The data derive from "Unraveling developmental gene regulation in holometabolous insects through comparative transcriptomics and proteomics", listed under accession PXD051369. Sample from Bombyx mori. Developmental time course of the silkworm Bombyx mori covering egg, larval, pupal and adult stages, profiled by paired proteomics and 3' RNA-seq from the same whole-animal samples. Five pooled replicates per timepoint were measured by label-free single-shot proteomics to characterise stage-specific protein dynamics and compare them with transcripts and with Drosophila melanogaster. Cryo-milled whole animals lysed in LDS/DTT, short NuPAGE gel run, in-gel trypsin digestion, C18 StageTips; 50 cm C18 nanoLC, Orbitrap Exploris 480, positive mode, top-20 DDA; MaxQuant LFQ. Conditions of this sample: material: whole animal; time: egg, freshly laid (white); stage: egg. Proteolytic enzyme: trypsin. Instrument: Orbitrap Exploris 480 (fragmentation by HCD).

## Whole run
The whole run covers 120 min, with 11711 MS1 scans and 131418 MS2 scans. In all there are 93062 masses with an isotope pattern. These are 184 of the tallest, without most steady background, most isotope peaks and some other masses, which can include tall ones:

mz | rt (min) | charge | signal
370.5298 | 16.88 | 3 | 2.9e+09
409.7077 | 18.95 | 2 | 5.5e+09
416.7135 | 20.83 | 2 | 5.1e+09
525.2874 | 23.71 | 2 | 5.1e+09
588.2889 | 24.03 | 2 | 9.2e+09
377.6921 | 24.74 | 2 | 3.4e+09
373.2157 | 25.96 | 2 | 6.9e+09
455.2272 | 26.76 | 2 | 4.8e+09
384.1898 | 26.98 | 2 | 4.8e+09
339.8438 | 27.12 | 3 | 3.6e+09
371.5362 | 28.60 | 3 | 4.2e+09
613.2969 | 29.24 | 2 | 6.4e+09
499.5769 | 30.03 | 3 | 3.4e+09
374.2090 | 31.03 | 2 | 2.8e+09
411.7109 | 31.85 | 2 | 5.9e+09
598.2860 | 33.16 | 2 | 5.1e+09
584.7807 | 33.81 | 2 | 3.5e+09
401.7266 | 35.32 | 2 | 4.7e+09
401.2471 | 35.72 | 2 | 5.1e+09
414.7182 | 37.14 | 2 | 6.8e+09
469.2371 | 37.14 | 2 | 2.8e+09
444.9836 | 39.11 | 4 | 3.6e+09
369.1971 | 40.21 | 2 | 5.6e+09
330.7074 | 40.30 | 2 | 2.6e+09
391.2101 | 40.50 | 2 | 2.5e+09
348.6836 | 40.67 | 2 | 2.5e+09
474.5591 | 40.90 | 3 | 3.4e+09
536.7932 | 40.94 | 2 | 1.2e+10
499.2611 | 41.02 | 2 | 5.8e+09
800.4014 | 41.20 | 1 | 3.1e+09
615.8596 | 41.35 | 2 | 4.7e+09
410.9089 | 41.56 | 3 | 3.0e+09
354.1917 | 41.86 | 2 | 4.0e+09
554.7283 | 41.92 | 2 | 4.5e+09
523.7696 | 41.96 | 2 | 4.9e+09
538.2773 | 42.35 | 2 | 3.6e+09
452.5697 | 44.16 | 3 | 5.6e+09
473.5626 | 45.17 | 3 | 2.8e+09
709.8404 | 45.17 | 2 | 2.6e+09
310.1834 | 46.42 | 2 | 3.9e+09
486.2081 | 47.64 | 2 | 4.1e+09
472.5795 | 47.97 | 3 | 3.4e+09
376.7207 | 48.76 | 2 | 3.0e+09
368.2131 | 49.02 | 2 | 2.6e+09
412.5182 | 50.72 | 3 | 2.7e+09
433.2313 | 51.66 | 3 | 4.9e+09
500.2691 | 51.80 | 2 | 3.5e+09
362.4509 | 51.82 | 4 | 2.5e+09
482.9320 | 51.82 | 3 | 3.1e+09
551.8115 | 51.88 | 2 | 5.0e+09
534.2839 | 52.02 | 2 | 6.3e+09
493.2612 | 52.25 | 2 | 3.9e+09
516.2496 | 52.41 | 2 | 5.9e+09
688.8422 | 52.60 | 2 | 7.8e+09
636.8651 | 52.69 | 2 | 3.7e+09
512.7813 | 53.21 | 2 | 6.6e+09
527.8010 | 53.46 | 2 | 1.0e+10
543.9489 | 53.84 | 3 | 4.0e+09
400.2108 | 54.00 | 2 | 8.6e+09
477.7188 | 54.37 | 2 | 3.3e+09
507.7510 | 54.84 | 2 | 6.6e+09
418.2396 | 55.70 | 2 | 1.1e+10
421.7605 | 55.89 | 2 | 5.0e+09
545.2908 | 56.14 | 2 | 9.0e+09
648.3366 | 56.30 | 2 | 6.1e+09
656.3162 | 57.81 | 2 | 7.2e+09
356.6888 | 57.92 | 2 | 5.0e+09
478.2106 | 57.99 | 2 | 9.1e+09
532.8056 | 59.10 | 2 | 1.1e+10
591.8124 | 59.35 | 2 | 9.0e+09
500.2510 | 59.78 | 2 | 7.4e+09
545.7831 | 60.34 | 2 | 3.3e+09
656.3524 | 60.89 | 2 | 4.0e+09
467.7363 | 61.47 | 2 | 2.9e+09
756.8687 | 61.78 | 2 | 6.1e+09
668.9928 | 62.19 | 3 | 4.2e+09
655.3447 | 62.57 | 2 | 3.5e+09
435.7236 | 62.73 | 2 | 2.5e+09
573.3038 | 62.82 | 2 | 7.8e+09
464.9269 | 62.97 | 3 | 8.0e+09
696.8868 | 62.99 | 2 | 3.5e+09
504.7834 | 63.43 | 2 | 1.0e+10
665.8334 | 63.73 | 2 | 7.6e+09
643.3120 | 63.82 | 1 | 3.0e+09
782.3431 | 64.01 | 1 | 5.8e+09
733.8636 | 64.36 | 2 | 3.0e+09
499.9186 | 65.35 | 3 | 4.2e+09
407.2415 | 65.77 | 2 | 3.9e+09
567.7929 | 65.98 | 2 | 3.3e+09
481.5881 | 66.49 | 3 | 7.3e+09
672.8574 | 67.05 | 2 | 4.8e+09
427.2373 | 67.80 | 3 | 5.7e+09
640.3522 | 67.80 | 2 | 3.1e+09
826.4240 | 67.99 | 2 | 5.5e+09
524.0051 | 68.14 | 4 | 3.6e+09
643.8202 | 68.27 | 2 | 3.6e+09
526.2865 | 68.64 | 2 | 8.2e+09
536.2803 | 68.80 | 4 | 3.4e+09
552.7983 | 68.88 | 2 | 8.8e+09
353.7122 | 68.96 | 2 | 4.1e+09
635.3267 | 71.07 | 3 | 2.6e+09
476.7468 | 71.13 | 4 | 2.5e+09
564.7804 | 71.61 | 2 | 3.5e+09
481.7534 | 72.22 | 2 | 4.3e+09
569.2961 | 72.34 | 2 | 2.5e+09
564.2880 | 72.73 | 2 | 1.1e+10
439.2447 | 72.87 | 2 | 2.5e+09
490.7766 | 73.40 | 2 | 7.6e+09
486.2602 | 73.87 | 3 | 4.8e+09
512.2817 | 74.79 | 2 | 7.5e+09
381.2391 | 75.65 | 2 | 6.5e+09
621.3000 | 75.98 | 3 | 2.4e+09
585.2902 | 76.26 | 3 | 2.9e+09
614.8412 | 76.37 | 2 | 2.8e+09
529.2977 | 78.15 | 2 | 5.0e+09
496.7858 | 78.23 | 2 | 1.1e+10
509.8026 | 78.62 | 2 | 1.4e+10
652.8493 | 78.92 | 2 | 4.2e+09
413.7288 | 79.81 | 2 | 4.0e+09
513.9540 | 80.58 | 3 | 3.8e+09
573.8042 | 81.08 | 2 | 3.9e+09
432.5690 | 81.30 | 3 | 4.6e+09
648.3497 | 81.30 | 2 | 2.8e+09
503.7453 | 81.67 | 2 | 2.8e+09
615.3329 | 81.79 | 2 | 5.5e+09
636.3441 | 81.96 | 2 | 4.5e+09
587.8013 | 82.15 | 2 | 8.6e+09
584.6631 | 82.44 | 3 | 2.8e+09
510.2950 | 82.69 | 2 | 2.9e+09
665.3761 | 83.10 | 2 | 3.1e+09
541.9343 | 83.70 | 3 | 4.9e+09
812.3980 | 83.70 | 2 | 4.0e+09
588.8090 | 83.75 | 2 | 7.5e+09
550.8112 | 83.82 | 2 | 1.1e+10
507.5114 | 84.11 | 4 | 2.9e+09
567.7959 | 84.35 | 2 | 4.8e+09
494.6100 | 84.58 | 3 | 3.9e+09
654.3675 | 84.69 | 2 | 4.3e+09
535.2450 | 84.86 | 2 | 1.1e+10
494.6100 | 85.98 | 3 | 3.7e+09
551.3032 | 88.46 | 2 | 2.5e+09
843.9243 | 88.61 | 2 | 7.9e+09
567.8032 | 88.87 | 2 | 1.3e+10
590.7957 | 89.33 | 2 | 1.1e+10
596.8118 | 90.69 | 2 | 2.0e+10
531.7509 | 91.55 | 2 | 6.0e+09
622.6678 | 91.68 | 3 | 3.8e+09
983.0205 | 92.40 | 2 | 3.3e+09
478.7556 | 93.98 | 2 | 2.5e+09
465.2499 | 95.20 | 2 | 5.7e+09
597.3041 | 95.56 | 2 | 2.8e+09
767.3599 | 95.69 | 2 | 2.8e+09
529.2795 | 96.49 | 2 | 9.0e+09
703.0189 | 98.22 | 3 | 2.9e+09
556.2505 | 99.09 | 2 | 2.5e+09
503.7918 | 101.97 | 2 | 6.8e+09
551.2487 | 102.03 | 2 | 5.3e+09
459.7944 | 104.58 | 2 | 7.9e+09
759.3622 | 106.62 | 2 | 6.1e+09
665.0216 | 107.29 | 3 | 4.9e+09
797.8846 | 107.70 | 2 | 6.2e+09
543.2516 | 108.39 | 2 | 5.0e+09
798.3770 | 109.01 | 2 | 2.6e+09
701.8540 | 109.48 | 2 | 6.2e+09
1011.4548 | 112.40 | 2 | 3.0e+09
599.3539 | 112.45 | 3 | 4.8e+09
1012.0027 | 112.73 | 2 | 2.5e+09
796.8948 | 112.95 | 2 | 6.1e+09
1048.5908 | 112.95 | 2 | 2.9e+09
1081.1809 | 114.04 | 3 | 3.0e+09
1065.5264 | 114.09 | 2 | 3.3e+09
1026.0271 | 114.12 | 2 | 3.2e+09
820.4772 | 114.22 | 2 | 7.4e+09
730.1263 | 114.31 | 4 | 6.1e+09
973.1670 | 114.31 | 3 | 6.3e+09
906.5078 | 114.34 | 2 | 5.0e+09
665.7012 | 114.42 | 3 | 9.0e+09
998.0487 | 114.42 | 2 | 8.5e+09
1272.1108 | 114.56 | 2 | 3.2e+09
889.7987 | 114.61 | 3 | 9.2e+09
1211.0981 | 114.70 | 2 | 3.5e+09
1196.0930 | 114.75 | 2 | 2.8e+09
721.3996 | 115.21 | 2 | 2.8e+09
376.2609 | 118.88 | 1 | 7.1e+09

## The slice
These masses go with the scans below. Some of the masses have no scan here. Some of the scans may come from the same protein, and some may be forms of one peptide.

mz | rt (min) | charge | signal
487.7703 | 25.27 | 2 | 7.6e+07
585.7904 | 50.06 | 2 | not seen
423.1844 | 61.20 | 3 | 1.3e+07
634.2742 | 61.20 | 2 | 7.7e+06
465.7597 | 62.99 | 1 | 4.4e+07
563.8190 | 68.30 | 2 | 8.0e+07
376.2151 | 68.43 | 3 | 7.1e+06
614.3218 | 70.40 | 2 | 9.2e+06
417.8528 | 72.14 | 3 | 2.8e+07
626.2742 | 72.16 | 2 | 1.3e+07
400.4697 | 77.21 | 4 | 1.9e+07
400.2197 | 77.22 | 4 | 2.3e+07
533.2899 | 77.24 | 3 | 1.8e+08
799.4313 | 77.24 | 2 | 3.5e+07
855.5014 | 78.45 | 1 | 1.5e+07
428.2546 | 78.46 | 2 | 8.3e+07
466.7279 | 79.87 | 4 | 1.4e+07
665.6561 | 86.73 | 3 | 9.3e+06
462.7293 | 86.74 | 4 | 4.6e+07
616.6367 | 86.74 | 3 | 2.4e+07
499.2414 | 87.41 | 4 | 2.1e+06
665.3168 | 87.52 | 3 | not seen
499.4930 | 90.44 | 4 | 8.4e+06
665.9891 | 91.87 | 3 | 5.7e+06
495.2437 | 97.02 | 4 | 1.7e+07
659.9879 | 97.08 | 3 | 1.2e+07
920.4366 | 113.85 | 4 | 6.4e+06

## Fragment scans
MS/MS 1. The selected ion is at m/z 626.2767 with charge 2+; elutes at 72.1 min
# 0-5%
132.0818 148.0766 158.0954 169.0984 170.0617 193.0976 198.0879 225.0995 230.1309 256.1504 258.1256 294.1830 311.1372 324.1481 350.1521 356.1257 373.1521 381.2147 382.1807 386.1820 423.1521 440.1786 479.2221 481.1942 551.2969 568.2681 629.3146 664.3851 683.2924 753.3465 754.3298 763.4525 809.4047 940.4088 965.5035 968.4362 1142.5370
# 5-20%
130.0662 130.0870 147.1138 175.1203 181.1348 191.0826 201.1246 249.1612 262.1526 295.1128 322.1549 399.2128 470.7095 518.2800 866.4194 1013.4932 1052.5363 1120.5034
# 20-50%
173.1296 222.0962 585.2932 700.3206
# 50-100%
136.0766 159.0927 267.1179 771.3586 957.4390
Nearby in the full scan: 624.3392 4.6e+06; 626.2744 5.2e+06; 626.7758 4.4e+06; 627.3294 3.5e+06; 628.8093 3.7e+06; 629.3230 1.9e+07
Putative peptide: MYWADWHSR
Certainty: very strong
Close rivals: nothing close
Protein: EGF-like domain-containing protein (692651, A0A8R2R6E2)
Interpreted peaks: 136.0766 is imm. Y | 158.0954 is y1-17 | 159.0927 is imm. W | 175.1203 is y1 | 225.0995 is int(HS) | 230.1309 is int(WA-28) | 258.1256 is int(WA) | 262.1526 is y2 | 267.1179 is a2 | 295.1128 is b2 | 322.1549 is int(YW-28) | 324.1481 is int(WH) | 350.1521 is int(YW) | 373.1521 is int(WAD) | 386.1820 is y6^2+ | 399.2128 is y3 | 470.7095 is y7-17^2+ | 479.2221 is y7^2+ | 481.1942 is b3 | 568.2681 is y4-17 | 585.2932 is y4 | 683.2924 is y5-17 | 700.3206 is y5 | 753.3465 is y6-18 | 754.3298 is y6-17 | 771.3586 is y6 | 940.4088 is y7-17 | 957.4390 is y7 | 1120.5034 is y8

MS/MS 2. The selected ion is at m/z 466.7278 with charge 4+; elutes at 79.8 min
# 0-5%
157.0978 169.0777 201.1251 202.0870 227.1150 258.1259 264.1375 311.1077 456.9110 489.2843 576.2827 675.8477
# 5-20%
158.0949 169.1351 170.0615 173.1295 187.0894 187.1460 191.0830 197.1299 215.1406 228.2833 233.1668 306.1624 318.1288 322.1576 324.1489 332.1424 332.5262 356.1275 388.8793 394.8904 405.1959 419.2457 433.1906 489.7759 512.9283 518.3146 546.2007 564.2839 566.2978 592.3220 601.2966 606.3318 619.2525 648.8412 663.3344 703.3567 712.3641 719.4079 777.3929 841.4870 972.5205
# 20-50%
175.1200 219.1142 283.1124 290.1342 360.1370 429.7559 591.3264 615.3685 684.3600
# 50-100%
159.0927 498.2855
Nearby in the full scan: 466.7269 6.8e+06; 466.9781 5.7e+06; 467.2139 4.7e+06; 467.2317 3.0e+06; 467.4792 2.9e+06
Putative peptide: M(ox)YWADWHSRPVIMR
Certainty: very strong
Close rivals: nothing close
Protein: EGF-like domain-containing protein (692651, A0A8R2R6E2)
Interpreted peaks: 158.0949 is y1-17 | 159.0927 is imm. W | 169.1351 is int(PV-28) | 175.1200 is y1 | 197.1299 is int(PV) | 258.1259 is int(WA) | 283.1124 is a2 | 306.1624 is y2 | 311.1077 is b2 | 324.1489 is int(WH) | 332.5262 is y8^3+ | 419.2457 is y3 | 429.7559 is y7^2+ | 433.1906 is b3-64 | 489.2843 is y8-18^2+ | 489.7759 is y8-17^2+ | 498.2855 is y8^2+ | 518.3146 is y4 | 591.3264 is y9^2+ | 615.3685 is y5 | 619.2525 is b5-64 | 648.8412 is y10^2+ | 675.8477 is y11-17^2+ | 684.3600 is y11^2+ | 777.3929 is y12^2+

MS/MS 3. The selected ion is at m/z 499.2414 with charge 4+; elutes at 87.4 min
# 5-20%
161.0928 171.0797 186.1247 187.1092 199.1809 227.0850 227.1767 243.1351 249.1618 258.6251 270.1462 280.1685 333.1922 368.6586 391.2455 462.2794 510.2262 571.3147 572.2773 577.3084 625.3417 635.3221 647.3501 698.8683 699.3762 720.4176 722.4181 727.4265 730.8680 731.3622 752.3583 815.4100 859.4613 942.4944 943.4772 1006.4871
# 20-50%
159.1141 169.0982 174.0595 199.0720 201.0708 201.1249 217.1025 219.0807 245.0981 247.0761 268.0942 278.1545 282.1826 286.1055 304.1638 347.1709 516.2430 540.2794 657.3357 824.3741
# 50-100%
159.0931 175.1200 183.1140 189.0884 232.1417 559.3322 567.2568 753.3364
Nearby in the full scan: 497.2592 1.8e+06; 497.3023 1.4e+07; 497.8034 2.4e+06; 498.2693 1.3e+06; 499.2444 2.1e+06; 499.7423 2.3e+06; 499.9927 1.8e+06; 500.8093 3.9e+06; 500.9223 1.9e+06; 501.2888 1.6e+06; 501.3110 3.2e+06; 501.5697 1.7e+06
Putative peptide: MDTSVFGLHM(ox)YHPALMK
Certainty: very strong
Close rivals: nothing close
Protein: EGF-like domain-containing protein (692651, A0A8R2R6E2)
Interpreted peaks: 219.0807 is a2 | 247.0761 is b2 | 278.1545 is y2 | 280.1685 is y5^2+ | 391.2455 is y3 | 462.2794 is y4 | 540.2794 is y9-64^2+ | 559.3322 is y5 | 572.2773 is y9^2+ | 657.3357 is y11^2+ | 698.8683 is y12-64^2+ | 699.3762 is y12-64^2+ isotope | 730.8680 is y12^2+ | 815.4100 is y14-17^2+ | 859.4613 is y7 | 942.4944 is y8-64 | 1006.4871 is y8

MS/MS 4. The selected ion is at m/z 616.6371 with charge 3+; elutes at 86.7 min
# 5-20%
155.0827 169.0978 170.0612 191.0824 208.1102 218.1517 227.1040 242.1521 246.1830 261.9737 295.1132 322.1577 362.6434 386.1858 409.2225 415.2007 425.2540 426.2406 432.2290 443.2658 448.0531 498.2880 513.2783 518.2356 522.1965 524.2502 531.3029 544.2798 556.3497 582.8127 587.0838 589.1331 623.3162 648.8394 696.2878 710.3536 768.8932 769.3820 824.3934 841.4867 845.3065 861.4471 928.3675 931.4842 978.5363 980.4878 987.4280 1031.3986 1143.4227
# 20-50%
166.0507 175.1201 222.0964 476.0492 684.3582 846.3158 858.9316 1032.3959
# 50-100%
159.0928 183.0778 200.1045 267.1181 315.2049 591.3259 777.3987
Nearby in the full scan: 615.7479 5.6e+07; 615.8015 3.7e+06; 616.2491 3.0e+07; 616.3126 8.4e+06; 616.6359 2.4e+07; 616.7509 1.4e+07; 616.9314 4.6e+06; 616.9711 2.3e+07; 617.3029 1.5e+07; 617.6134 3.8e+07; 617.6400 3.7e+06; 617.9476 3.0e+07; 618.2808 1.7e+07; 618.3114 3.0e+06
Compared with scan 2, this peptide measures about 15.99 Da lighter. Recurring here: that scan's y1, y8^2+, y9^2+, y10^2+, y11^2+ and y12^2+. Moved by the same mass: scan 2's b2 to 295.1132.
Putative peptide: MYWADWHSRPVIMR
Certainty: very strong
Close rivals: nothing close
Protein: EGF-like domain-containing protein (692651, A0A8R2R6E2)
Interpreted peaks: 159.0928 is imm. W | 175.1201 is y1 | 267.1181 is a2 | 295.1132 is b2 | 498.2880 is y8^2+ | 582.8127 is y9-17^2+ | 591.3259 is y9^2+ | 648.8394 is y10^2+ | 684.3582 is y11^2+ | 777.3987 is y12^2+ | 858.9316 is y13^2+ | 978.5363 is y8-17

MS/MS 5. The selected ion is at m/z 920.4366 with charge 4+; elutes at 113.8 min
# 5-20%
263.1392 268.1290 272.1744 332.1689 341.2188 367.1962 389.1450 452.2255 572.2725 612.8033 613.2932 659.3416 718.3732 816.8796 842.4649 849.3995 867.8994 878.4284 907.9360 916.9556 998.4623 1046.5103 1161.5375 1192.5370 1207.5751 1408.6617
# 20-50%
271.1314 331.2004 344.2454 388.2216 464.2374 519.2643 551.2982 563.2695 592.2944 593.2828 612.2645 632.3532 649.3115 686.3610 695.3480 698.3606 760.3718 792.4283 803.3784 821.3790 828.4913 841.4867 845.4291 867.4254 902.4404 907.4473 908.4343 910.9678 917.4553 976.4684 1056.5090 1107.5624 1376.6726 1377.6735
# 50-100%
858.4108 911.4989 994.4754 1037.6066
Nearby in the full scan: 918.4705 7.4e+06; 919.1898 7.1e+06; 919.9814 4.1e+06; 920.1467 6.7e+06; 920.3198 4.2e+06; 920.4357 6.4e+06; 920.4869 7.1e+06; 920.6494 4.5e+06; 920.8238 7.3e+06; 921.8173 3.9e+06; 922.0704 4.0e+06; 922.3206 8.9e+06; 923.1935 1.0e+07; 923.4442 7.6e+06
Putative peptide: EAHHHPYAISVFENTVYWSDWISDSIQTTDK via the M+2 peak
Certainty: strong
Close rivals: nothing close
Protein: EGF-like domain-containing protein (692651, A0A8R2R6E2)
Interpreted peaks: 389.1450 is int(WSD) | 464.2374 is y4 | 563.2695 is b10-18^2+ | 572.2725 is b10^2+ | 592.2944 is y5 | 612.2645 is b5 | 612.8033 is b11-18^2+ | 695.3480 is b12^2+ | 816.8796 is b14^2+ | 858.4108 is b15-18^2+ | 907.4473 is y8 | 907.9360 is b16-18^2+ | 908.4343 is b16-17^2+ | 916.9556 is b16^2+ | 917.4553 is b16^2+ isotope | 976.4684 is y9-18 | 994.4754 is y9 | 998.4623 is b17^2+ | 1056.5090 is b9 | 1107.5624 is y10 | 1192.5370 is b20^2+ | 1408.6617 is y12

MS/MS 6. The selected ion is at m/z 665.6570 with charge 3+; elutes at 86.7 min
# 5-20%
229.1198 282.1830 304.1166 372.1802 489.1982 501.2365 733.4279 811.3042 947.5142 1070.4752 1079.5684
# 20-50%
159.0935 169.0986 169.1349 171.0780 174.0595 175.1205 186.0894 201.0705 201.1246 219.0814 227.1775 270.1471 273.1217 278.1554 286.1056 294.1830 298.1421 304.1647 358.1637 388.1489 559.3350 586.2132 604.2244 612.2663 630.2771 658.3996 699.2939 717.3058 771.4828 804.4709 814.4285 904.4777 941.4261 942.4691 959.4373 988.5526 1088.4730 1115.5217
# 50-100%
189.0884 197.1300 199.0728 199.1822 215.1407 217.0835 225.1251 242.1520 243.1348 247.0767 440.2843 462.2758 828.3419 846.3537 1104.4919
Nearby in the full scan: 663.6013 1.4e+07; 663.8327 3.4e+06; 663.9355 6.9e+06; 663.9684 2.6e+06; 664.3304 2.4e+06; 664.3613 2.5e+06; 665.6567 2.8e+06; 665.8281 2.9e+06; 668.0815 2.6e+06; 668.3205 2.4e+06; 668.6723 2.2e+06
Putative peptide: MDTSVFGLHM(ox)YHPALMK via the M+1 peak
Certainty: very weak
Close rivals: SESDTATKC(cam)DEIALLWR (very weak)
More than one sequence is compatible with the scan.
Protein: EGF-like domain-containing protein (692651, A0A8R2R6E2), if the peptide is right
Interpreted peaks, taking the likeliest candidate: 219.0814 is a2 | 247.0767 is b2 | 278.1554 is y2 | 462.2758 is y4 | 559.3350 is y5

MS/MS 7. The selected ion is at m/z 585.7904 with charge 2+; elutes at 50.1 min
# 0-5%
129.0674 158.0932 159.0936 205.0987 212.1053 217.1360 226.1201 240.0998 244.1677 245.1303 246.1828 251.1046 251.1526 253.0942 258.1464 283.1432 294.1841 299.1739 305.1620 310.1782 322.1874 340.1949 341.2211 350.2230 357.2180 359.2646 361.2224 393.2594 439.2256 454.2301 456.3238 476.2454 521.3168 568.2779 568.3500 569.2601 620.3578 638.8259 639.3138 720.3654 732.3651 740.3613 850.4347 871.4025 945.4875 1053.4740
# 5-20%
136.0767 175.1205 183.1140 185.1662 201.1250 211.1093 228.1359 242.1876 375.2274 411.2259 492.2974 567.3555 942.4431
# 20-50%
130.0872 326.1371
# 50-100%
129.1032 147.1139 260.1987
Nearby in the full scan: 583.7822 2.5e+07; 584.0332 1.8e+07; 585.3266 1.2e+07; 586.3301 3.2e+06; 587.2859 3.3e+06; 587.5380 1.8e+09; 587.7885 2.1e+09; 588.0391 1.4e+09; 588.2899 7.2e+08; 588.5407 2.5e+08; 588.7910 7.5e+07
Putative peptide: VQAMTYDSVR via the M+1 peak
Certainty: very strong
Close rivals: nothing close
Protein: EGF-like domain-containing protein (692651, A0A8R2R6E2)
Interpreted peaks: 136.0767 is imm. Y | 158.0932 is y1-17 | 175.1205 is y1 | 211.1093 is b2-17 | 228.1359 is b2 | 299.1739 is b3 | 361.2224 is y3 | 476.2454 is y4 | 639.3138 is y5 | 740.3613 is y6 | 871.4025 is y7 | 942.4431 is y8 | 1053.4740 is y9-17

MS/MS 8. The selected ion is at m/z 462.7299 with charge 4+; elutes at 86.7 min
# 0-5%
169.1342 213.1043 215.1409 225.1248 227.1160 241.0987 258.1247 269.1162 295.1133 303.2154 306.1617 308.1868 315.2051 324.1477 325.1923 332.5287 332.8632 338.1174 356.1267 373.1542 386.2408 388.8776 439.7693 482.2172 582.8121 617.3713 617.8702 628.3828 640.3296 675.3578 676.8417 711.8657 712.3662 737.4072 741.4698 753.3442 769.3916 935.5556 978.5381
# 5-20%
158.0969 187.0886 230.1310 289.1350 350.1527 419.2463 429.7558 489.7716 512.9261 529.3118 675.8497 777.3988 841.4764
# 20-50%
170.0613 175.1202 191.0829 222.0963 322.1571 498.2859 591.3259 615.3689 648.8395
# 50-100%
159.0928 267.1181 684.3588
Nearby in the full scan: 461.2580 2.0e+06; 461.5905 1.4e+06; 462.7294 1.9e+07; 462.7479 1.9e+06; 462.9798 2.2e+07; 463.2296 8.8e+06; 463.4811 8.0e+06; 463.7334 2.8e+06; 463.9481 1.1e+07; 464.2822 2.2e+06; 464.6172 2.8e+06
Same neutral mass as scan 4, in a different charge state and at about the same time. The peaks in common include scan 4's b2, y1, y8^2+, y9^2+, y10^2+, y11^2+ and y12^2+.
Putative peptide: MYWADWHSRPVIMR
Certainty: very strong
Close rivals: nothing close
Protein: EGF-like domain-containing protein (692651, A0A8R2R6E2)
Interpreted peaks: 159.0928 is imm. W | 175.1202 is y1 | 230.1310 is int(WA-28) | 258.1247 is int(WA) | 267.1181 is a2 | 289.1350 is y2-17 | 295.1133 is b2 | 306.1617 is y2 | 308.1868 is y5^2+ | 322.1571 is int(YW-28) | 324.1477 is int(WH) | 332.5287 is y8^3+ | 332.8632 is y8^3+ isotope | 350.1527 is int(YW) | 373.1542 is int(WAD) | 386.2408 is y6^2+ | 419.2463 is y3 | 429.7558 is y7^2+ | 489.7716 is y8-17^2+ | 498.2859 is y8^2+ | 582.8121 is y9-17^2+ | 591.3259 is y9^2+ | 615.3689 is y5 | 640.3296 is y10-17^2+ | 648.8395 is y10^2+ | 675.3578 is y11-18^2+ | 675.8497 is y11-17^2+ | 684.3588 is y11^2+ | 777.3988 is y12^2+ | 841.4764 is y7-17 | 978.5381 is y8-17

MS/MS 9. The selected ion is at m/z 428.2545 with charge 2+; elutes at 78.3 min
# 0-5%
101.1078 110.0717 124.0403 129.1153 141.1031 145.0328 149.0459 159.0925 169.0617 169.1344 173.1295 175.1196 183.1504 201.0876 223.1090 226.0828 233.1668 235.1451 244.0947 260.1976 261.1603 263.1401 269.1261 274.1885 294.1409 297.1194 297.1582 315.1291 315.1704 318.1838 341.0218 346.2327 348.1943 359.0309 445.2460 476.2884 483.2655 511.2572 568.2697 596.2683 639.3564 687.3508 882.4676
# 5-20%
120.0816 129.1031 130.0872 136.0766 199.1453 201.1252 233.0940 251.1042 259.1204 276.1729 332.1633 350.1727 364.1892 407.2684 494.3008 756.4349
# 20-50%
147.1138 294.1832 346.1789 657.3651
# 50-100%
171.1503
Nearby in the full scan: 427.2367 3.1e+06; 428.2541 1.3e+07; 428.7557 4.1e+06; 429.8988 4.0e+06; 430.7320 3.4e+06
Putative peptide: VVYSLFK
Certainty: very strong
Close rivals: nothing close
Protein: EGF-like domain-containing protein (692651, A0A8R2R6E2)
Interpreted peaks: 101.1078 is imm. K | 120.0816 is imm. F | 129.1031 is y1-18 | 130.0872 is y1-17 | 136.0766 is imm. Y | 147.1138 is y1 | 171.1503 is a2 | 173.1295 is int(SL-28) | 199.1453 is b2 | 201.1252 is int(SL) | 223.1090 is int(YS-28) | 233.0940 is int(YS-18) | 233.1668 is int(LF-28) | 235.1451 is int(VY-28) | 251.1042 is int(YS) | 261.1603 is int(LF) | 263.1401 is int(VY) | 276.1729 is y2-18 | 294.1832 is y2 | 332.1633 is int(VYS-18) | 346.1789 is int(YSL-18) | 348.1943 is int(SLF) | 350.1727 is int(VYS) | 364.1892 is int(YSL) | 407.2684 is y3 | 476.2884 is y4-18 | 494.3008 is y4 | 511.2572 is int(YSLF) | 639.3564 is y5-18 | 657.3651 is y5 | 756.4349 is y6

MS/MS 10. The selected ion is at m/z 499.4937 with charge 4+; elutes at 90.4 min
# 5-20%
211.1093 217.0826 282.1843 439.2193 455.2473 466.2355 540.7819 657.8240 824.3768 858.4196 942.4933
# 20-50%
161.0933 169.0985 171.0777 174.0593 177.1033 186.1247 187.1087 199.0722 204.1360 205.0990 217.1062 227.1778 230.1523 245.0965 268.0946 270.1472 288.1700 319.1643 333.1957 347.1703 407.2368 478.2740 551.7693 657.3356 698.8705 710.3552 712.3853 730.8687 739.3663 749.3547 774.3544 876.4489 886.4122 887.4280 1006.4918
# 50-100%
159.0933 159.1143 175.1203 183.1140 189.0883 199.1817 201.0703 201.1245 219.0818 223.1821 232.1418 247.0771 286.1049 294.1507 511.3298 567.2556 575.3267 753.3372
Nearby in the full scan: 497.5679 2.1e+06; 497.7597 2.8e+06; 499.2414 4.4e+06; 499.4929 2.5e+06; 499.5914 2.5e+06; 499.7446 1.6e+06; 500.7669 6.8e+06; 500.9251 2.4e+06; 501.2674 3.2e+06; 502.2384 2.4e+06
Putative peptide: MDTSVFGLHMYHPALM(ox)K via the M+1 peak
Certainty: very strong
Close rivals: nothing close
Protein: EGF-like domain-containing protein (692651, A0A8R2R6E2)
Interpreted peaks: 219.0818 is a2 | 230.1523 is y2-64 | 247.0771 is b2 | 288.1700 is y5^2+ | 294.1507 is y2 | 407.2368 is y3 | 478.2740 is y4 | 511.3298 is y5-64 | 575.3267 is y5 | 657.3356 is y11^2+ | 698.8705 is y12-64^2+ | 712.3853 is y6 | 730.8687 is y12^2+ | 858.4196 is y7-17 | 942.4933 is y8-64 | 1006.4918 is y8

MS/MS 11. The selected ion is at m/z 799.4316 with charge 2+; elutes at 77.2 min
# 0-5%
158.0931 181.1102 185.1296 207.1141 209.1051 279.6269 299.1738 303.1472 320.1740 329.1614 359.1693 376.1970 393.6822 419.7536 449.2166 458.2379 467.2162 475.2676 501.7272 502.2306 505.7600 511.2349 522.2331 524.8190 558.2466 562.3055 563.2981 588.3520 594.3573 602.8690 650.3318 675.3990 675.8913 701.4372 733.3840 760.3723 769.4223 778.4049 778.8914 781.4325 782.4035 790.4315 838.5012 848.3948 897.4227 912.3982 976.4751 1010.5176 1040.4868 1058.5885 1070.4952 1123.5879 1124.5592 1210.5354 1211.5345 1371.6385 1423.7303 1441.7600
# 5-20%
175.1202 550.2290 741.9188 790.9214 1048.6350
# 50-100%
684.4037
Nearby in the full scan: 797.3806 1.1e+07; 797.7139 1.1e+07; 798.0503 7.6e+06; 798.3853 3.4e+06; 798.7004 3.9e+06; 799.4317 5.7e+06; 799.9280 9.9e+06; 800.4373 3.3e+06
Putative peptide: DDYRPLHLIVGSGR
Certainty: very strong
Close rivals: nothing close
Protein: EGF-like domain-containing protein (692651, A0A8R2R6E2)
Interpreted peaks: 158.0931 is y1-17 | 175.1202 is y1 | 320.1740 is int(YR) | 359.1693 is y4-17 | 376.1970 is y4 | 419.7536 is y8^2+ | 449.2166 is b7^2+ | 458.2379 is y5-17 | 475.2676 is y5 | 505.7600 is b8^2+ | 522.2331 is a4 | 524.8190 is y10^2+ | 550.2290 is b4 | 562.3055 is b9^2+ | 588.3520 is y6 | 594.3573 is y11-17^2+ | 602.8690 is y11^2+ | 675.3990 is y12-18^2+ | 675.8913 is y12-17^2+ | 684.4037 is y12^2+ | 701.4372 is y7 | 741.9188 is y13^2+ | 760.3723 is b6 | 790.4315 is precursor-18^2+ | 790.9214 is precursor-17^2+ | 838.5012 is y8 | 897.4227 is b7 | 1010.5176 is b8 | 1048.6350 is y10 | 1123.5879 is b9 | 1423.7303 is b13

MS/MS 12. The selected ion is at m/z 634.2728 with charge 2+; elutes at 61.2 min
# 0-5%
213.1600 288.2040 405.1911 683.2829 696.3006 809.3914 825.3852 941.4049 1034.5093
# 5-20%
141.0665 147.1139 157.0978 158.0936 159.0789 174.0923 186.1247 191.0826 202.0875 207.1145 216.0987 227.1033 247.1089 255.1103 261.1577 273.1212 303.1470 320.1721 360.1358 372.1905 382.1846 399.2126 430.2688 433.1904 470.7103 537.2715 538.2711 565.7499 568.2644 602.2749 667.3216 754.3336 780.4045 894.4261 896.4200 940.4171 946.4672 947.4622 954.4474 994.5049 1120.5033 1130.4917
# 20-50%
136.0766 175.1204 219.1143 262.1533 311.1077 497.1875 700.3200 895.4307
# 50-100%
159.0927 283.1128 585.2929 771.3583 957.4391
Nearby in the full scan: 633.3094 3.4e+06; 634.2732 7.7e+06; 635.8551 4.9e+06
Compared with scan 1, this peptide measures about 15.99 Da heavier. Shared peaks include that scan's y1, y2, y3, y4, y5, y6, y7 and y8. Shifted by that mass: scan 1's b2 to 311.1077, b3 to 497.1875.
Putative peptide: M(ox)YWADWHSR
Certainty: very strong
Close rivals: nothing close
Protein: EGF-like domain-containing protein (692651, A0A8R2R6E2)
Interpreted peaks: 136.0766 is imm. Y | 158.0936 is y1-17 | 159.0927 is imm. W | 175.1204 is y1 | 247.1089 is b2-64 | 262.1533 is y2 | 283.1128 is a2 | 311.1077 is b2 | 382.1846 is y3-17 | 399.2126 is y3 | 433.1904 is b3-64 | 470.7103 is y7-17^2+ | 497.1875 is b3 | 568.2644 is y4-17 | 585.2929 is y4 | 602.2749 is precursor-64^2+ | 700.3200 is y5 | 754.3336 is y6-17 | 771.3583 is y6 | 940.4171 is y7-17 | 957.4391 is y7 | 1120.5033 is y8

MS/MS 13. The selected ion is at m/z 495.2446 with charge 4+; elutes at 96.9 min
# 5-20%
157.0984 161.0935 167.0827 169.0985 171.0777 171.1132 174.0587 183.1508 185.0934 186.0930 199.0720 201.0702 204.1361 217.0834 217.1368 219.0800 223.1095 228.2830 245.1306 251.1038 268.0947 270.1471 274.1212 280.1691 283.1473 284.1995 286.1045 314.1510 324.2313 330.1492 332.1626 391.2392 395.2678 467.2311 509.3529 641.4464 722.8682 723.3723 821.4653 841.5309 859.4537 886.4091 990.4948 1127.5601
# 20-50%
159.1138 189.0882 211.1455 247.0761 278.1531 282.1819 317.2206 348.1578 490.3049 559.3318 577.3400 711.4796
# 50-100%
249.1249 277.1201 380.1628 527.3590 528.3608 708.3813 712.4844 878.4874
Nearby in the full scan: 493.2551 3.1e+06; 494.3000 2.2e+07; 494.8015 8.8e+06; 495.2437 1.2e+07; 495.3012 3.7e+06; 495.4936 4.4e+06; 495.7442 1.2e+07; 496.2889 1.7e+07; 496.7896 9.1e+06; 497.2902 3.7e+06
Relative to scan 3, the neutral mass is about 15.99 Da lighter. Shared peaks include that scan's b2, y2, y3, y5, y5^2+ and y7. Moved by the same mass, divided by the ion's charge: scan 3's y8 to 990.4948, y12^2+ to 722.8682.
Putative peptide: MDTSVFGLHMYHPALMK
Certainty: strong
Close rivals: nothing close
Protein: EGF-like domain-containing protein (692651, A0A8R2R6E2)
Interpreted peaks: 219.0800 is a2 | 247.0761 is b2 | 278.1531 is y2 | 280.1691 is y5^2+ | 391.2392 is y3 | 559.3318 is y5 | 722.8682 is y12^2+ | 723.3723 is y12^2+ isotope | 859.4537 is y7 | 990.4948 is y8 | 1127.5601 is y9
Probably mixed in: FEALPLIGK (2+), giving 204.1361 is y2 | 277.1201 is b2 | 317.2206 is y3 | 348.1578 is b3 | 527.3590 is y5 | 711.4796 is y7

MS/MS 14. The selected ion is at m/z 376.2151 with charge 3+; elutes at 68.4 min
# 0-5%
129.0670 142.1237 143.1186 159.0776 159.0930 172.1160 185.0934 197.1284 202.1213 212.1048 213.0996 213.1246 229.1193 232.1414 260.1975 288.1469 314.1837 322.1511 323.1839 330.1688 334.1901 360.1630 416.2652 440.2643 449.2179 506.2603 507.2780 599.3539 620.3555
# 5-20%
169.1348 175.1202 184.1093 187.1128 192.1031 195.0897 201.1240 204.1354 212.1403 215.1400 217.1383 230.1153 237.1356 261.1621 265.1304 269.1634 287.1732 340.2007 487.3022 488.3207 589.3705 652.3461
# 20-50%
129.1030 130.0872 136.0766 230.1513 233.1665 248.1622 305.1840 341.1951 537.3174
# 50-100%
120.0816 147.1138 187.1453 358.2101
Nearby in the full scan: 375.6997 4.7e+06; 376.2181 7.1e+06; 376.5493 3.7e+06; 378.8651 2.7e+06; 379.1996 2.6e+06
Putative peptide: FITLDPVHGK
Certainty: very strong
Close rivals: nothing close
Protein: EGF-like domain-containing protein (692651, A0A8R2R6E2)
Interpreted peaks: 120.0816 is imm. F | 129.1030 is y1-18 | 130.0872 is y1-17 | 147.1138 is y1 | 204.1354 is y2 | 233.1665 is a2 | 261.1621 is b2 | 269.1634 is y5^2+ | 323.1839 is y3-18 | 330.1688 is int(TLD) | 334.1901 is int(PVH) | 341.1951 is y3 | 440.2643 is y4 | 449.2179 is int(DPVH) | 537.3174 is y5 | 652.3461 is y6

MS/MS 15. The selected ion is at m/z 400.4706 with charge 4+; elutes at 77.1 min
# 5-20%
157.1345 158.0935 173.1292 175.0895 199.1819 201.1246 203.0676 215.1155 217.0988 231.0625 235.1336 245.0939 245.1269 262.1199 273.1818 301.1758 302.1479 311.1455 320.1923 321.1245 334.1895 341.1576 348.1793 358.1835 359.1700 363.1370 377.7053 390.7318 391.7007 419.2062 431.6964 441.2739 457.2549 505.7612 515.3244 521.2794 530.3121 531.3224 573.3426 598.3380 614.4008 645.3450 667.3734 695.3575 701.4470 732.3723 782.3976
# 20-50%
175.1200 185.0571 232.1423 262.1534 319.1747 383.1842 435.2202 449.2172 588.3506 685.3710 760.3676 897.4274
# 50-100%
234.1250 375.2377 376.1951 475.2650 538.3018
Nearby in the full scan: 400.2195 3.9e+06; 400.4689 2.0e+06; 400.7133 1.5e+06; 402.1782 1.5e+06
Putative peptide: DDYRPLHLIVGSGR via the M+1 peak
Certainty: very strong
Close rivals: nothing close
Protein: EGF-like domain-containing protein (692651, A0A8R2R6E2)
Interpreted peaks: 158.0935 is y1-17 | 175.1200 is y1 | 203.0676 is a2 | 215.1155 is y2-17 | 231.0625 is b2 | 232.1423 is y2 | 302.1479 is y3-17 | 319.1747 is y3 | 358.1835 is y4-18 | 359.1700 is y4-17 | 376.1951 is y4 | 449.2172 is b7^2+ | 457.2549 is y5-18 | 475.2650 is y5 | 505.7612 is b8^2+ | 530.3121 is int(YRPL) | 588.3506 is y6 | 732.3723 is a6 | 760.3676 is b6 | 897.4274 is b7

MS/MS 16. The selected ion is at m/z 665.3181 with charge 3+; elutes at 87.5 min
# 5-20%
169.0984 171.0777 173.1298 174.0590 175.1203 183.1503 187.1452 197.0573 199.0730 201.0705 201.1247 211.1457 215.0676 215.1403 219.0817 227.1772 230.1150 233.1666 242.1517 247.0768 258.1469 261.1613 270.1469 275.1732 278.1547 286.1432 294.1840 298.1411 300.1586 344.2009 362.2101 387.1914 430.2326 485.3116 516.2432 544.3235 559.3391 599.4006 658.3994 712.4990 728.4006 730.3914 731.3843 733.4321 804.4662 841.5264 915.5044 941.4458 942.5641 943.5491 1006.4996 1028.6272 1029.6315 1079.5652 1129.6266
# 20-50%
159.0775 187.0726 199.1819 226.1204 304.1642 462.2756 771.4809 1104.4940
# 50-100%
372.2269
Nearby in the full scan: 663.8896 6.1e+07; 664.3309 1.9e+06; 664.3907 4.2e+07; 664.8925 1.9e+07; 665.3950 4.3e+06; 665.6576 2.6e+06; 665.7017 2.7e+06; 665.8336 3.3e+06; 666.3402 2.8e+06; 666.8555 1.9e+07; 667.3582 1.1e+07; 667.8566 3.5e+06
The same neutral mass as scan 3, at another charge and at about the same time. Shared peaks include scan 3's b2, y2, y4, y5 and y8.
Putative peptide: MDTSVFGLHM(ox)YHPALMK
Certainty: strong
Close rivals: nothing close
Protein: EGF-like domain-containing protein (692651, A0A8R2R6E2)
Interpreted peaks: 219.0817 is a2 | 247.0768 is b2 | 278.1547 is y2 | 430.2326 is y7^2+ | 462.2756 is y4 | 559.3391 is y5 | 1006.4996 is y8
Probably mixed in: DALSTQIIIPQK (2+), giving 187.0726 is b2 | 275.1732 is y2 | 300.1586 is b3 | 372.2269 is y3 | 387.1914 is b4 | 485.3116 is y4

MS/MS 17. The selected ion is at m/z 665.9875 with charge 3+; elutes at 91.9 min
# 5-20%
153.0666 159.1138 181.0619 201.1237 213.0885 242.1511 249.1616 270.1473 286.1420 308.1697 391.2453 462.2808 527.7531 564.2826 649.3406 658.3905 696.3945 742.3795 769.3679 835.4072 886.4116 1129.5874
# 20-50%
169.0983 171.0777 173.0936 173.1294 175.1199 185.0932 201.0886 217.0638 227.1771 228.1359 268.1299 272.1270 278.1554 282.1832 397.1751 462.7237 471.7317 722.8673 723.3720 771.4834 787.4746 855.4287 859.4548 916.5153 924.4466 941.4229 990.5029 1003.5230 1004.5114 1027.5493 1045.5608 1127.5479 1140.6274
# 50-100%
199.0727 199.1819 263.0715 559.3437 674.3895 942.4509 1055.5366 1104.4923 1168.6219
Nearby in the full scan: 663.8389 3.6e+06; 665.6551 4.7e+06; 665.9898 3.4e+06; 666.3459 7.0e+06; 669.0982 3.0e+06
Putative peptide: M(ox)DTSVFGLHMYHPALMK via the M+2 peak
Certainty: very strong
Close rivals: nothing close
Protein: EGF-like domain-containing protein (692651, A0A8R2R6E2)
Interpreted peaks: 199.0727 is b2-64 | 263.0715 is b2 | 278.1554 is y2 | 391.2453 is y3 | 462.2808 is y4 | 564.2826 is y9^2+ | 649.3406 is y11^2+ | 696.3945 is y6 | 722.8673 is y12^2+ | 723.3720 is y12^2+ isotope | 859.4548 is y7 | 990.5029 is y8 | 1127.5479 is y9

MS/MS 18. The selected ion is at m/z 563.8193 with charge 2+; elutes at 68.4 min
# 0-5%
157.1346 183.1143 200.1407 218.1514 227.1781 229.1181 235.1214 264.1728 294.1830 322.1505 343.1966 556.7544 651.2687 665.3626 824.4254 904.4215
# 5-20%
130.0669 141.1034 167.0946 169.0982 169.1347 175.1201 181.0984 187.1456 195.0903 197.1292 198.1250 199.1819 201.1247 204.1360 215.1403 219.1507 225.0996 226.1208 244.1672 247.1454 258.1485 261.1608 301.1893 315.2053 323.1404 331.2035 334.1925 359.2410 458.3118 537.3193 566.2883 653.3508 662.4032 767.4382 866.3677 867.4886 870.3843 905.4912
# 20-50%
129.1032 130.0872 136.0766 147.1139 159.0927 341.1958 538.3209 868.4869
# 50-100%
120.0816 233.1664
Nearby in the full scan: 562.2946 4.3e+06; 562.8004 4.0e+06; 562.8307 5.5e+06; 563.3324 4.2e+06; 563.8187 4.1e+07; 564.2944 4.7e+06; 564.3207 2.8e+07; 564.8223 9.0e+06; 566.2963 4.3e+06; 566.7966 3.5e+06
The same neutral mass as scan 14, in a different charge state and at about the same time. Recurring here: scan 14's b2, y1, y2, y3 and y5.
Putative peptide: FITLDPVHGK
Certainty: strong
Close rivals: nothing close
Protein: EGF-like domain-containing protein (692651, A0A8R2R6E2)
Interpreted peaks: 120.0816 is imm. F | 129.1032 is y1-18 | 130.0872 is y1-17 | 147.1139 is y1 | 204.1360 is y2 | 233.1664 is a2 | 261.1608 is b2 | 334.1925 is int(PVH) | 341.1958 is y3 | 537.3193 is y5 | 905.4912 is b8-18

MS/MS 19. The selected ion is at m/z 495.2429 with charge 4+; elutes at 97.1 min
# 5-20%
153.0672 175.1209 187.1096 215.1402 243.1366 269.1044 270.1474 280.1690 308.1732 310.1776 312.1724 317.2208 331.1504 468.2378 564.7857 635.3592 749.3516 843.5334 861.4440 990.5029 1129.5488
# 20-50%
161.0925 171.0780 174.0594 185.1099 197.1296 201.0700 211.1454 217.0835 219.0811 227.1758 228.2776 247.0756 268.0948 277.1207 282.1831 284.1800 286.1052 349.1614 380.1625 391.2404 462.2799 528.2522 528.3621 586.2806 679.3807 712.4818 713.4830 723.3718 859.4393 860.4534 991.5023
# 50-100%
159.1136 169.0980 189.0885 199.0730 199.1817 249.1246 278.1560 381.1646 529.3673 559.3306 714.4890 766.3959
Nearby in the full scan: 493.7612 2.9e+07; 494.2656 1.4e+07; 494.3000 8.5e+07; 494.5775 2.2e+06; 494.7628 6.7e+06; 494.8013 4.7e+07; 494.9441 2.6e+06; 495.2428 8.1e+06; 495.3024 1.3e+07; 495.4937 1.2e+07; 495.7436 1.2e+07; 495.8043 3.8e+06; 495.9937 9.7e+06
Same precursor as scan 13 and at about the same time. Recurring here: that scan's b2, y2, y3, y5, y5^2+, y7 and y8.
Putative peptide: MDTSVFGLHMYHPALMK
Certainty: strong
Close rivals: nothing close
Protein: EGF-like domain-containing protein (692651, A0A8R2R6E2)
Interpreted peaks: 219.0811 is a2 | 247.0756 is b2 | 278.1560 is y2 | 280.1690 is y5^2+ | 391.2404 is y3 | 462.2799 is y4 | 559.3306 is y5 | 859.4393 is y7 | 990.5029 is y8

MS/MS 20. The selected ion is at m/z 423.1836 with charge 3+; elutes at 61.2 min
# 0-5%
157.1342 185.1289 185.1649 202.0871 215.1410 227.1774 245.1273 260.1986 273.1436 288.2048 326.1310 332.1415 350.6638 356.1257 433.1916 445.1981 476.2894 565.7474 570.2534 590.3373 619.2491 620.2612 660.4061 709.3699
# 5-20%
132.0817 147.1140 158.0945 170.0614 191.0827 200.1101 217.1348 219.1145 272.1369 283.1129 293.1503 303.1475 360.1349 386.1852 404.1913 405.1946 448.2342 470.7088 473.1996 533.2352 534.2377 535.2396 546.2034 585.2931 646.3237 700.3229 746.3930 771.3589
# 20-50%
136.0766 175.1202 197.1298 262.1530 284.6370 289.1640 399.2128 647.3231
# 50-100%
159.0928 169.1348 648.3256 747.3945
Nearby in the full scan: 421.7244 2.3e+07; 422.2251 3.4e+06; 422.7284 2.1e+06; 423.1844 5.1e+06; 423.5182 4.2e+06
The same neutral mass as scan 12, at another charge and at about the same time. Shared peaks include scan 12's y1, y2, y3, y4, y5 and y6.
Putative peptide: M(ox)YWADWHSR
Certainty: weak
Close rivals: MYW(ox)ADWHSR (weak)
Positional isomers that this scan does not fully resolve.
Protein: EGF-like domain-containing protein (692651, A0A8R2R6E2)
Interpreted peaks, taking the likeliest candidate: 136.0766 is imm. Y | 158.0945 is y1-17 | 159.0928 is imm. W | 175.1202 is y1 | 200.1101 is y3^2+ | 245.1273 is y2-17 | 262.1530 is y2 | 283.1129 is a2 | 284.6370 is y4-17^2+ | 293.1503 is y4^2+ | 350.6638 is y5^2+ | 386.1852 is y6^2+ | 399.2128 is y3 | 433.1916 is b3-64 | 470.7088 is y7-17^2+ | 585.2931 is y4 | 700.3229 is y5 | 771.3589 is y6

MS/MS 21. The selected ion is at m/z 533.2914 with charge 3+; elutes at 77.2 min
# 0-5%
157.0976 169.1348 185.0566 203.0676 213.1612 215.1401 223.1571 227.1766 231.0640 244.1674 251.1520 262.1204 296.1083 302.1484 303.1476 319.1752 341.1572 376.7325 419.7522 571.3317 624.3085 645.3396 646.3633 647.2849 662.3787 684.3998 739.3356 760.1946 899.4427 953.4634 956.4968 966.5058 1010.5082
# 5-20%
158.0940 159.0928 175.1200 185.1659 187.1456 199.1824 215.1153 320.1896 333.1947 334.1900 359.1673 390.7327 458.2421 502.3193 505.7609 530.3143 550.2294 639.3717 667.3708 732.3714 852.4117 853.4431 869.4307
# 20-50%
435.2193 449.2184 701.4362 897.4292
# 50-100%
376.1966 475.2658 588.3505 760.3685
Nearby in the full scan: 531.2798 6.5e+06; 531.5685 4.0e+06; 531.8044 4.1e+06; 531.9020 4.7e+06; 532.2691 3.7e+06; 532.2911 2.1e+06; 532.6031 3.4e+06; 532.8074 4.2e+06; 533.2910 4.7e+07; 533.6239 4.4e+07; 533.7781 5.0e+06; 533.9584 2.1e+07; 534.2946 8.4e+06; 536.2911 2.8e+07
The same neutral mass as scan 11, in a different charge state and at about the same time. The peaks in common include scan 11's b8^2+, y1, y4, y5, y6, y7, y8^2+ and y12^2+.
Putative peptide: DDYRPLHLIVGSGR
Certainty: very strong
Close rivals: nothing close
Protein: EGF-like domain-containing protein (692651, A0A8R2R6E2)
Interpreted peaks: 157.0976 is int(VG) | 158.0940 is y1-17 | 175.1200 is y1 | 185.1659 is int(IV-28) | 199.1824 is int(LI-28) | 203.0676 is a2 | 213.1612 is int(IV) | 215.1153 is y2-17 | 223.1571 is int(LH-28) | 227.1766 is int(LI) | 231.0640 is b2 | 251.1520 is int(LH) | 302.1484 is y3-17 | 319.1752 is y3 | 359.1673 is y4-17 | 376.1966 is y4 | 419.7522 is y8^2+ | 449.2184 is b7^2+ | 458.2421 is y5-17 | 475.2658 is y5 | 505.7609 is b8^2+ | 530.3143 is int(YRPL) | 550.2294 is b4 | 588.3505 is y6 | 647.2849 is b5 | 684.3998 is y12^2+ | 701.4362 is y7 | 732.3714 is a6 | 760.3685 is b6 | 869.4307 is a7 | 897.4292 is b7 | 1010.5082 is b8

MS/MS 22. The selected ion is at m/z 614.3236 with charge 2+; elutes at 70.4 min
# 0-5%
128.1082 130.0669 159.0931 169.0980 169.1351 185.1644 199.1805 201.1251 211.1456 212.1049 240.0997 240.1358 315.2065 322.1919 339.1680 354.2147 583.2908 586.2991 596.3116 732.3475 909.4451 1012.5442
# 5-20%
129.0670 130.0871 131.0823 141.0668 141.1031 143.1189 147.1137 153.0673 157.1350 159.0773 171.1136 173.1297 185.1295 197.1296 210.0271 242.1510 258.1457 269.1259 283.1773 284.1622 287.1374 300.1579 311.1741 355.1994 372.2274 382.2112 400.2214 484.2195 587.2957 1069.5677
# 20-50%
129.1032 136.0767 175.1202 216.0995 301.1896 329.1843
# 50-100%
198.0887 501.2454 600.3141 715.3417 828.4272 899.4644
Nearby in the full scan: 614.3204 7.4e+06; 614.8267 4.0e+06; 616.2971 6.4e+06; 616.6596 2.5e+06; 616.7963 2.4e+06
Putative peptide: ASGLALDVPNDR
Certainty: very strong
Close rivals: nothing close
Protein: EGF-like domain-containing protein (692651, A0A8R2R6E2)
Interpreted peaks: 131.0823 is a2 | 141.0668 is b2-18 | 143.1189 is int(GL-28) | 157.1350 is int(LA-28) | 159.0773 is b2 | 169.1351 is int(VP-28) | 171.1136 is int(GL) | 175.1202 is y1 | 185.1295 is int(LA) | 197.1296 is int(VP) | 198.0887 is b3-18 | 212.1049 is int(PN) | 216.0995 is b3 | 240.1358 is int(SGL-18) | 242.1510 is int(GLA) | 258.1457 is int(SGL) | 300.1579 is int(ALD) | 301.1896 is a4 | 311.1741 is b4-18 | 329.1843 is b4 | 372.2274 is a5 | 382.2112 is b5-18 | 400.2214 is b5 | 484.2195 is y4-17 | 501.2454 is y4 | 583.2908 is y5-17 | 600.3141 is y5 | 715.3417 is y6 | 828.4272 is y7 | 899.4644 is y8 | 1012.5442 is y9 | 1069.5677 is y10

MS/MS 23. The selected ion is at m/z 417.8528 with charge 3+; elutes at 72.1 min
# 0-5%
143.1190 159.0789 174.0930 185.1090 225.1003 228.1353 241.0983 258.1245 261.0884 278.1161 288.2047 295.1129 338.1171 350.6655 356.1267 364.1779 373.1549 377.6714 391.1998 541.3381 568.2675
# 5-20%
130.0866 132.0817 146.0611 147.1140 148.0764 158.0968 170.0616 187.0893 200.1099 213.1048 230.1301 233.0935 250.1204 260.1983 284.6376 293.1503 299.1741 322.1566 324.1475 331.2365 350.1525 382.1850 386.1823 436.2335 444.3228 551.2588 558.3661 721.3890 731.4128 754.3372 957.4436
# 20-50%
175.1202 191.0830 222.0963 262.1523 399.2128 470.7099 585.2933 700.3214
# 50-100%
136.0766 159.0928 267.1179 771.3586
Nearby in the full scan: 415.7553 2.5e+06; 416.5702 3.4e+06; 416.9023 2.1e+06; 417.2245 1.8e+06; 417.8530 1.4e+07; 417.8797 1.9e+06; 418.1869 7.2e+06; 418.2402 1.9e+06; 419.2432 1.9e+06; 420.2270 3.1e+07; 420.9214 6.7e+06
The same neutral mass as scan 1, in a different charge state and at about the same time. Shared peaks include scan 1's y1, y2, y3, y4, y5, y6, y6^2+ and y7.
Putative peptide: MYWADWHSR
Certainty: very strong
Close rivals: nothing close
Protein: EGF-like domain-containing protein (692651, A0A8R2R6E2)
Interpreted peaks: 136.0766 is imm. Y | 159.0928 is imm. W | 175.1202 is y1 | 200.1099 is y3^2+ | 225.1003 is int(HS) | 230.1301 is int(WA-28) | 258.1245 is int(WA) | 262.1523 is y2 | 267.1179 is a2 | 284.6376 is y4-17^2+ | 293.1503 is y4^2+ | 295.1129 is b2 | 322.1566 is int(YW-28) | 324.1475 is int(WH) | 350.1525 is int(YW) | 350.6655 is y5^2+ | 373.1549 is int(WAD) | 377.6714 is y6-17^2+ | 382.1850 is y3-17 | 386.1823 is y6^2+ | 399.2128 is y3 | 470.7099 is y7-17^2+ | 568.2675 is y4-17 | 585.2933 is y4 | 700.3214 is y5 | 754.3372 is y6-17 | 771.3586 is y6 | 957.4436 is y7

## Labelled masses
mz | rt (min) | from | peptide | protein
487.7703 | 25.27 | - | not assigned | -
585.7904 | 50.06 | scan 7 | VQAMTYDSVR via the M+1 peak | EGF-like domain-containing protein (A0A8R2R6E2)
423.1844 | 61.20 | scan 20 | M(ox)YWADWHSR (site uncertain) | EGF-like domain-containing protein (A0A8R2R6E2)
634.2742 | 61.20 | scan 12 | M(ox)YWADWHSR | EGF-like domain-containing protein (A0A8R2R6E2)
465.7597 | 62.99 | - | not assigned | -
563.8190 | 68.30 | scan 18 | FITLDPVHGK | EGF-like domain-containing protein (A0A8R2R6E2)
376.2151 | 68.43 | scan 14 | FITLDPVHGK | EGF-like domain-containing protein (A0A8R2R6E2)
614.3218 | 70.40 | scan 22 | ASGLALDVPNDR | EGF-like domain-containing protein (A0A8R2R6E2)
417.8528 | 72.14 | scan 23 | MYWADWHSR | EGF-like domain-containing protein (A0A8R2R6E2)
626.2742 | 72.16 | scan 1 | MYWADWHSR | EGF-like domain-containing protein (A0A8R2R6E2)
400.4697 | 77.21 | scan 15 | DDYRPLHLIVGSGR via the M+1 peak | EGF-like domain-containing protein (A0A8R2R6E2)
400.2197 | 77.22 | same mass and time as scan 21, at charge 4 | DDYRPLHLIVGSGR | EGF-like domain-containing protein (A0A8R2R6E2)
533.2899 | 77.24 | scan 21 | DDYRPLHLIVGSGR | EGF-like domain-containing protein (A0A8R2R6E2)
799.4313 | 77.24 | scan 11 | DDYRPLHLIVGSGR | EGF-like domain-containing protein (A0A8R2R6E2)
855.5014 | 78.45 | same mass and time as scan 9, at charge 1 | VVYSLFK | EGF-like domain-containing protein (A0A8R2R6E2)
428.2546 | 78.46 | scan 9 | VVYSLFK | EGF-like domain-containing protein (A0A8R2R6E2)
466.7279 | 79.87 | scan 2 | M(ox)YWADWHSRPVIMR | EGF-like domain-containing protein (A0A8R2R6E2)
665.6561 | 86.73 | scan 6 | MDTSVFGLHM(ox)YHPALMK via the M+1 peak (only a guess) | EGF-like domain-containing protein (A0A8R2R6E2), if the peptide is right
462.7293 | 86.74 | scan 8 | MYWADWHSRPVIMR | EGF-like domain-containing protein (A0A8R2R6E2)
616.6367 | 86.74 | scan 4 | MYWADWHSRPVIMR | EGF-like domain-containing protein (A0A8R2R6E2)
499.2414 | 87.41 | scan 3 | MDTSVFGLHM(ox)YHPALMK | EGF-like domain-containing protein (A0A8R2R6E2)
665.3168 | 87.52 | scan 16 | MDTSVFGLHM(ox)YHPALMK | EGF-like domain-containing protein (A0A8R2R6E2)
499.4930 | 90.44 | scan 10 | MDTSVFGLHMYHPALM(ox)K via the M+1 peak | EGF-like domain-containing protein (A0A8R2R6E2)
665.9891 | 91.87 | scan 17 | M(ox)DTSVFGLHMYHPALMK via the M+2 peak | EGF-like domain-containing protein (A0A8R2R6E2)
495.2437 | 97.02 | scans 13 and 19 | MDTSVFGLHMYHPALMK | EGF-like domain-containing protein (A0A8R2R6E2)
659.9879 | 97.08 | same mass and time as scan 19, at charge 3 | MDTSVFGLHMYHPALMK | EGF-like domain-containing protein (A0A8R2R6E2)
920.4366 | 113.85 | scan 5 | EAHHHPYAISVFENTVYWSDWISDSIQTTDK via the M+2 peak | EGF-like domain-containing protein (A0A8R2R6E2)

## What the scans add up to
- Scans 1, 2, 3, 4, 5, 7, 8, 9, 10, 11, 12, 13, 14, 15, 16, 17, 18, 19, 20, 21, 22 and 23: 9 peptides of EGF-like domain-containing protein (692651, A0A8R2R6E2). These scans cover residues 425-448, 467-478, 495-532, 545-561, 603-616 and 641-650 of its 2208 residues. Scan 6 may belong here too.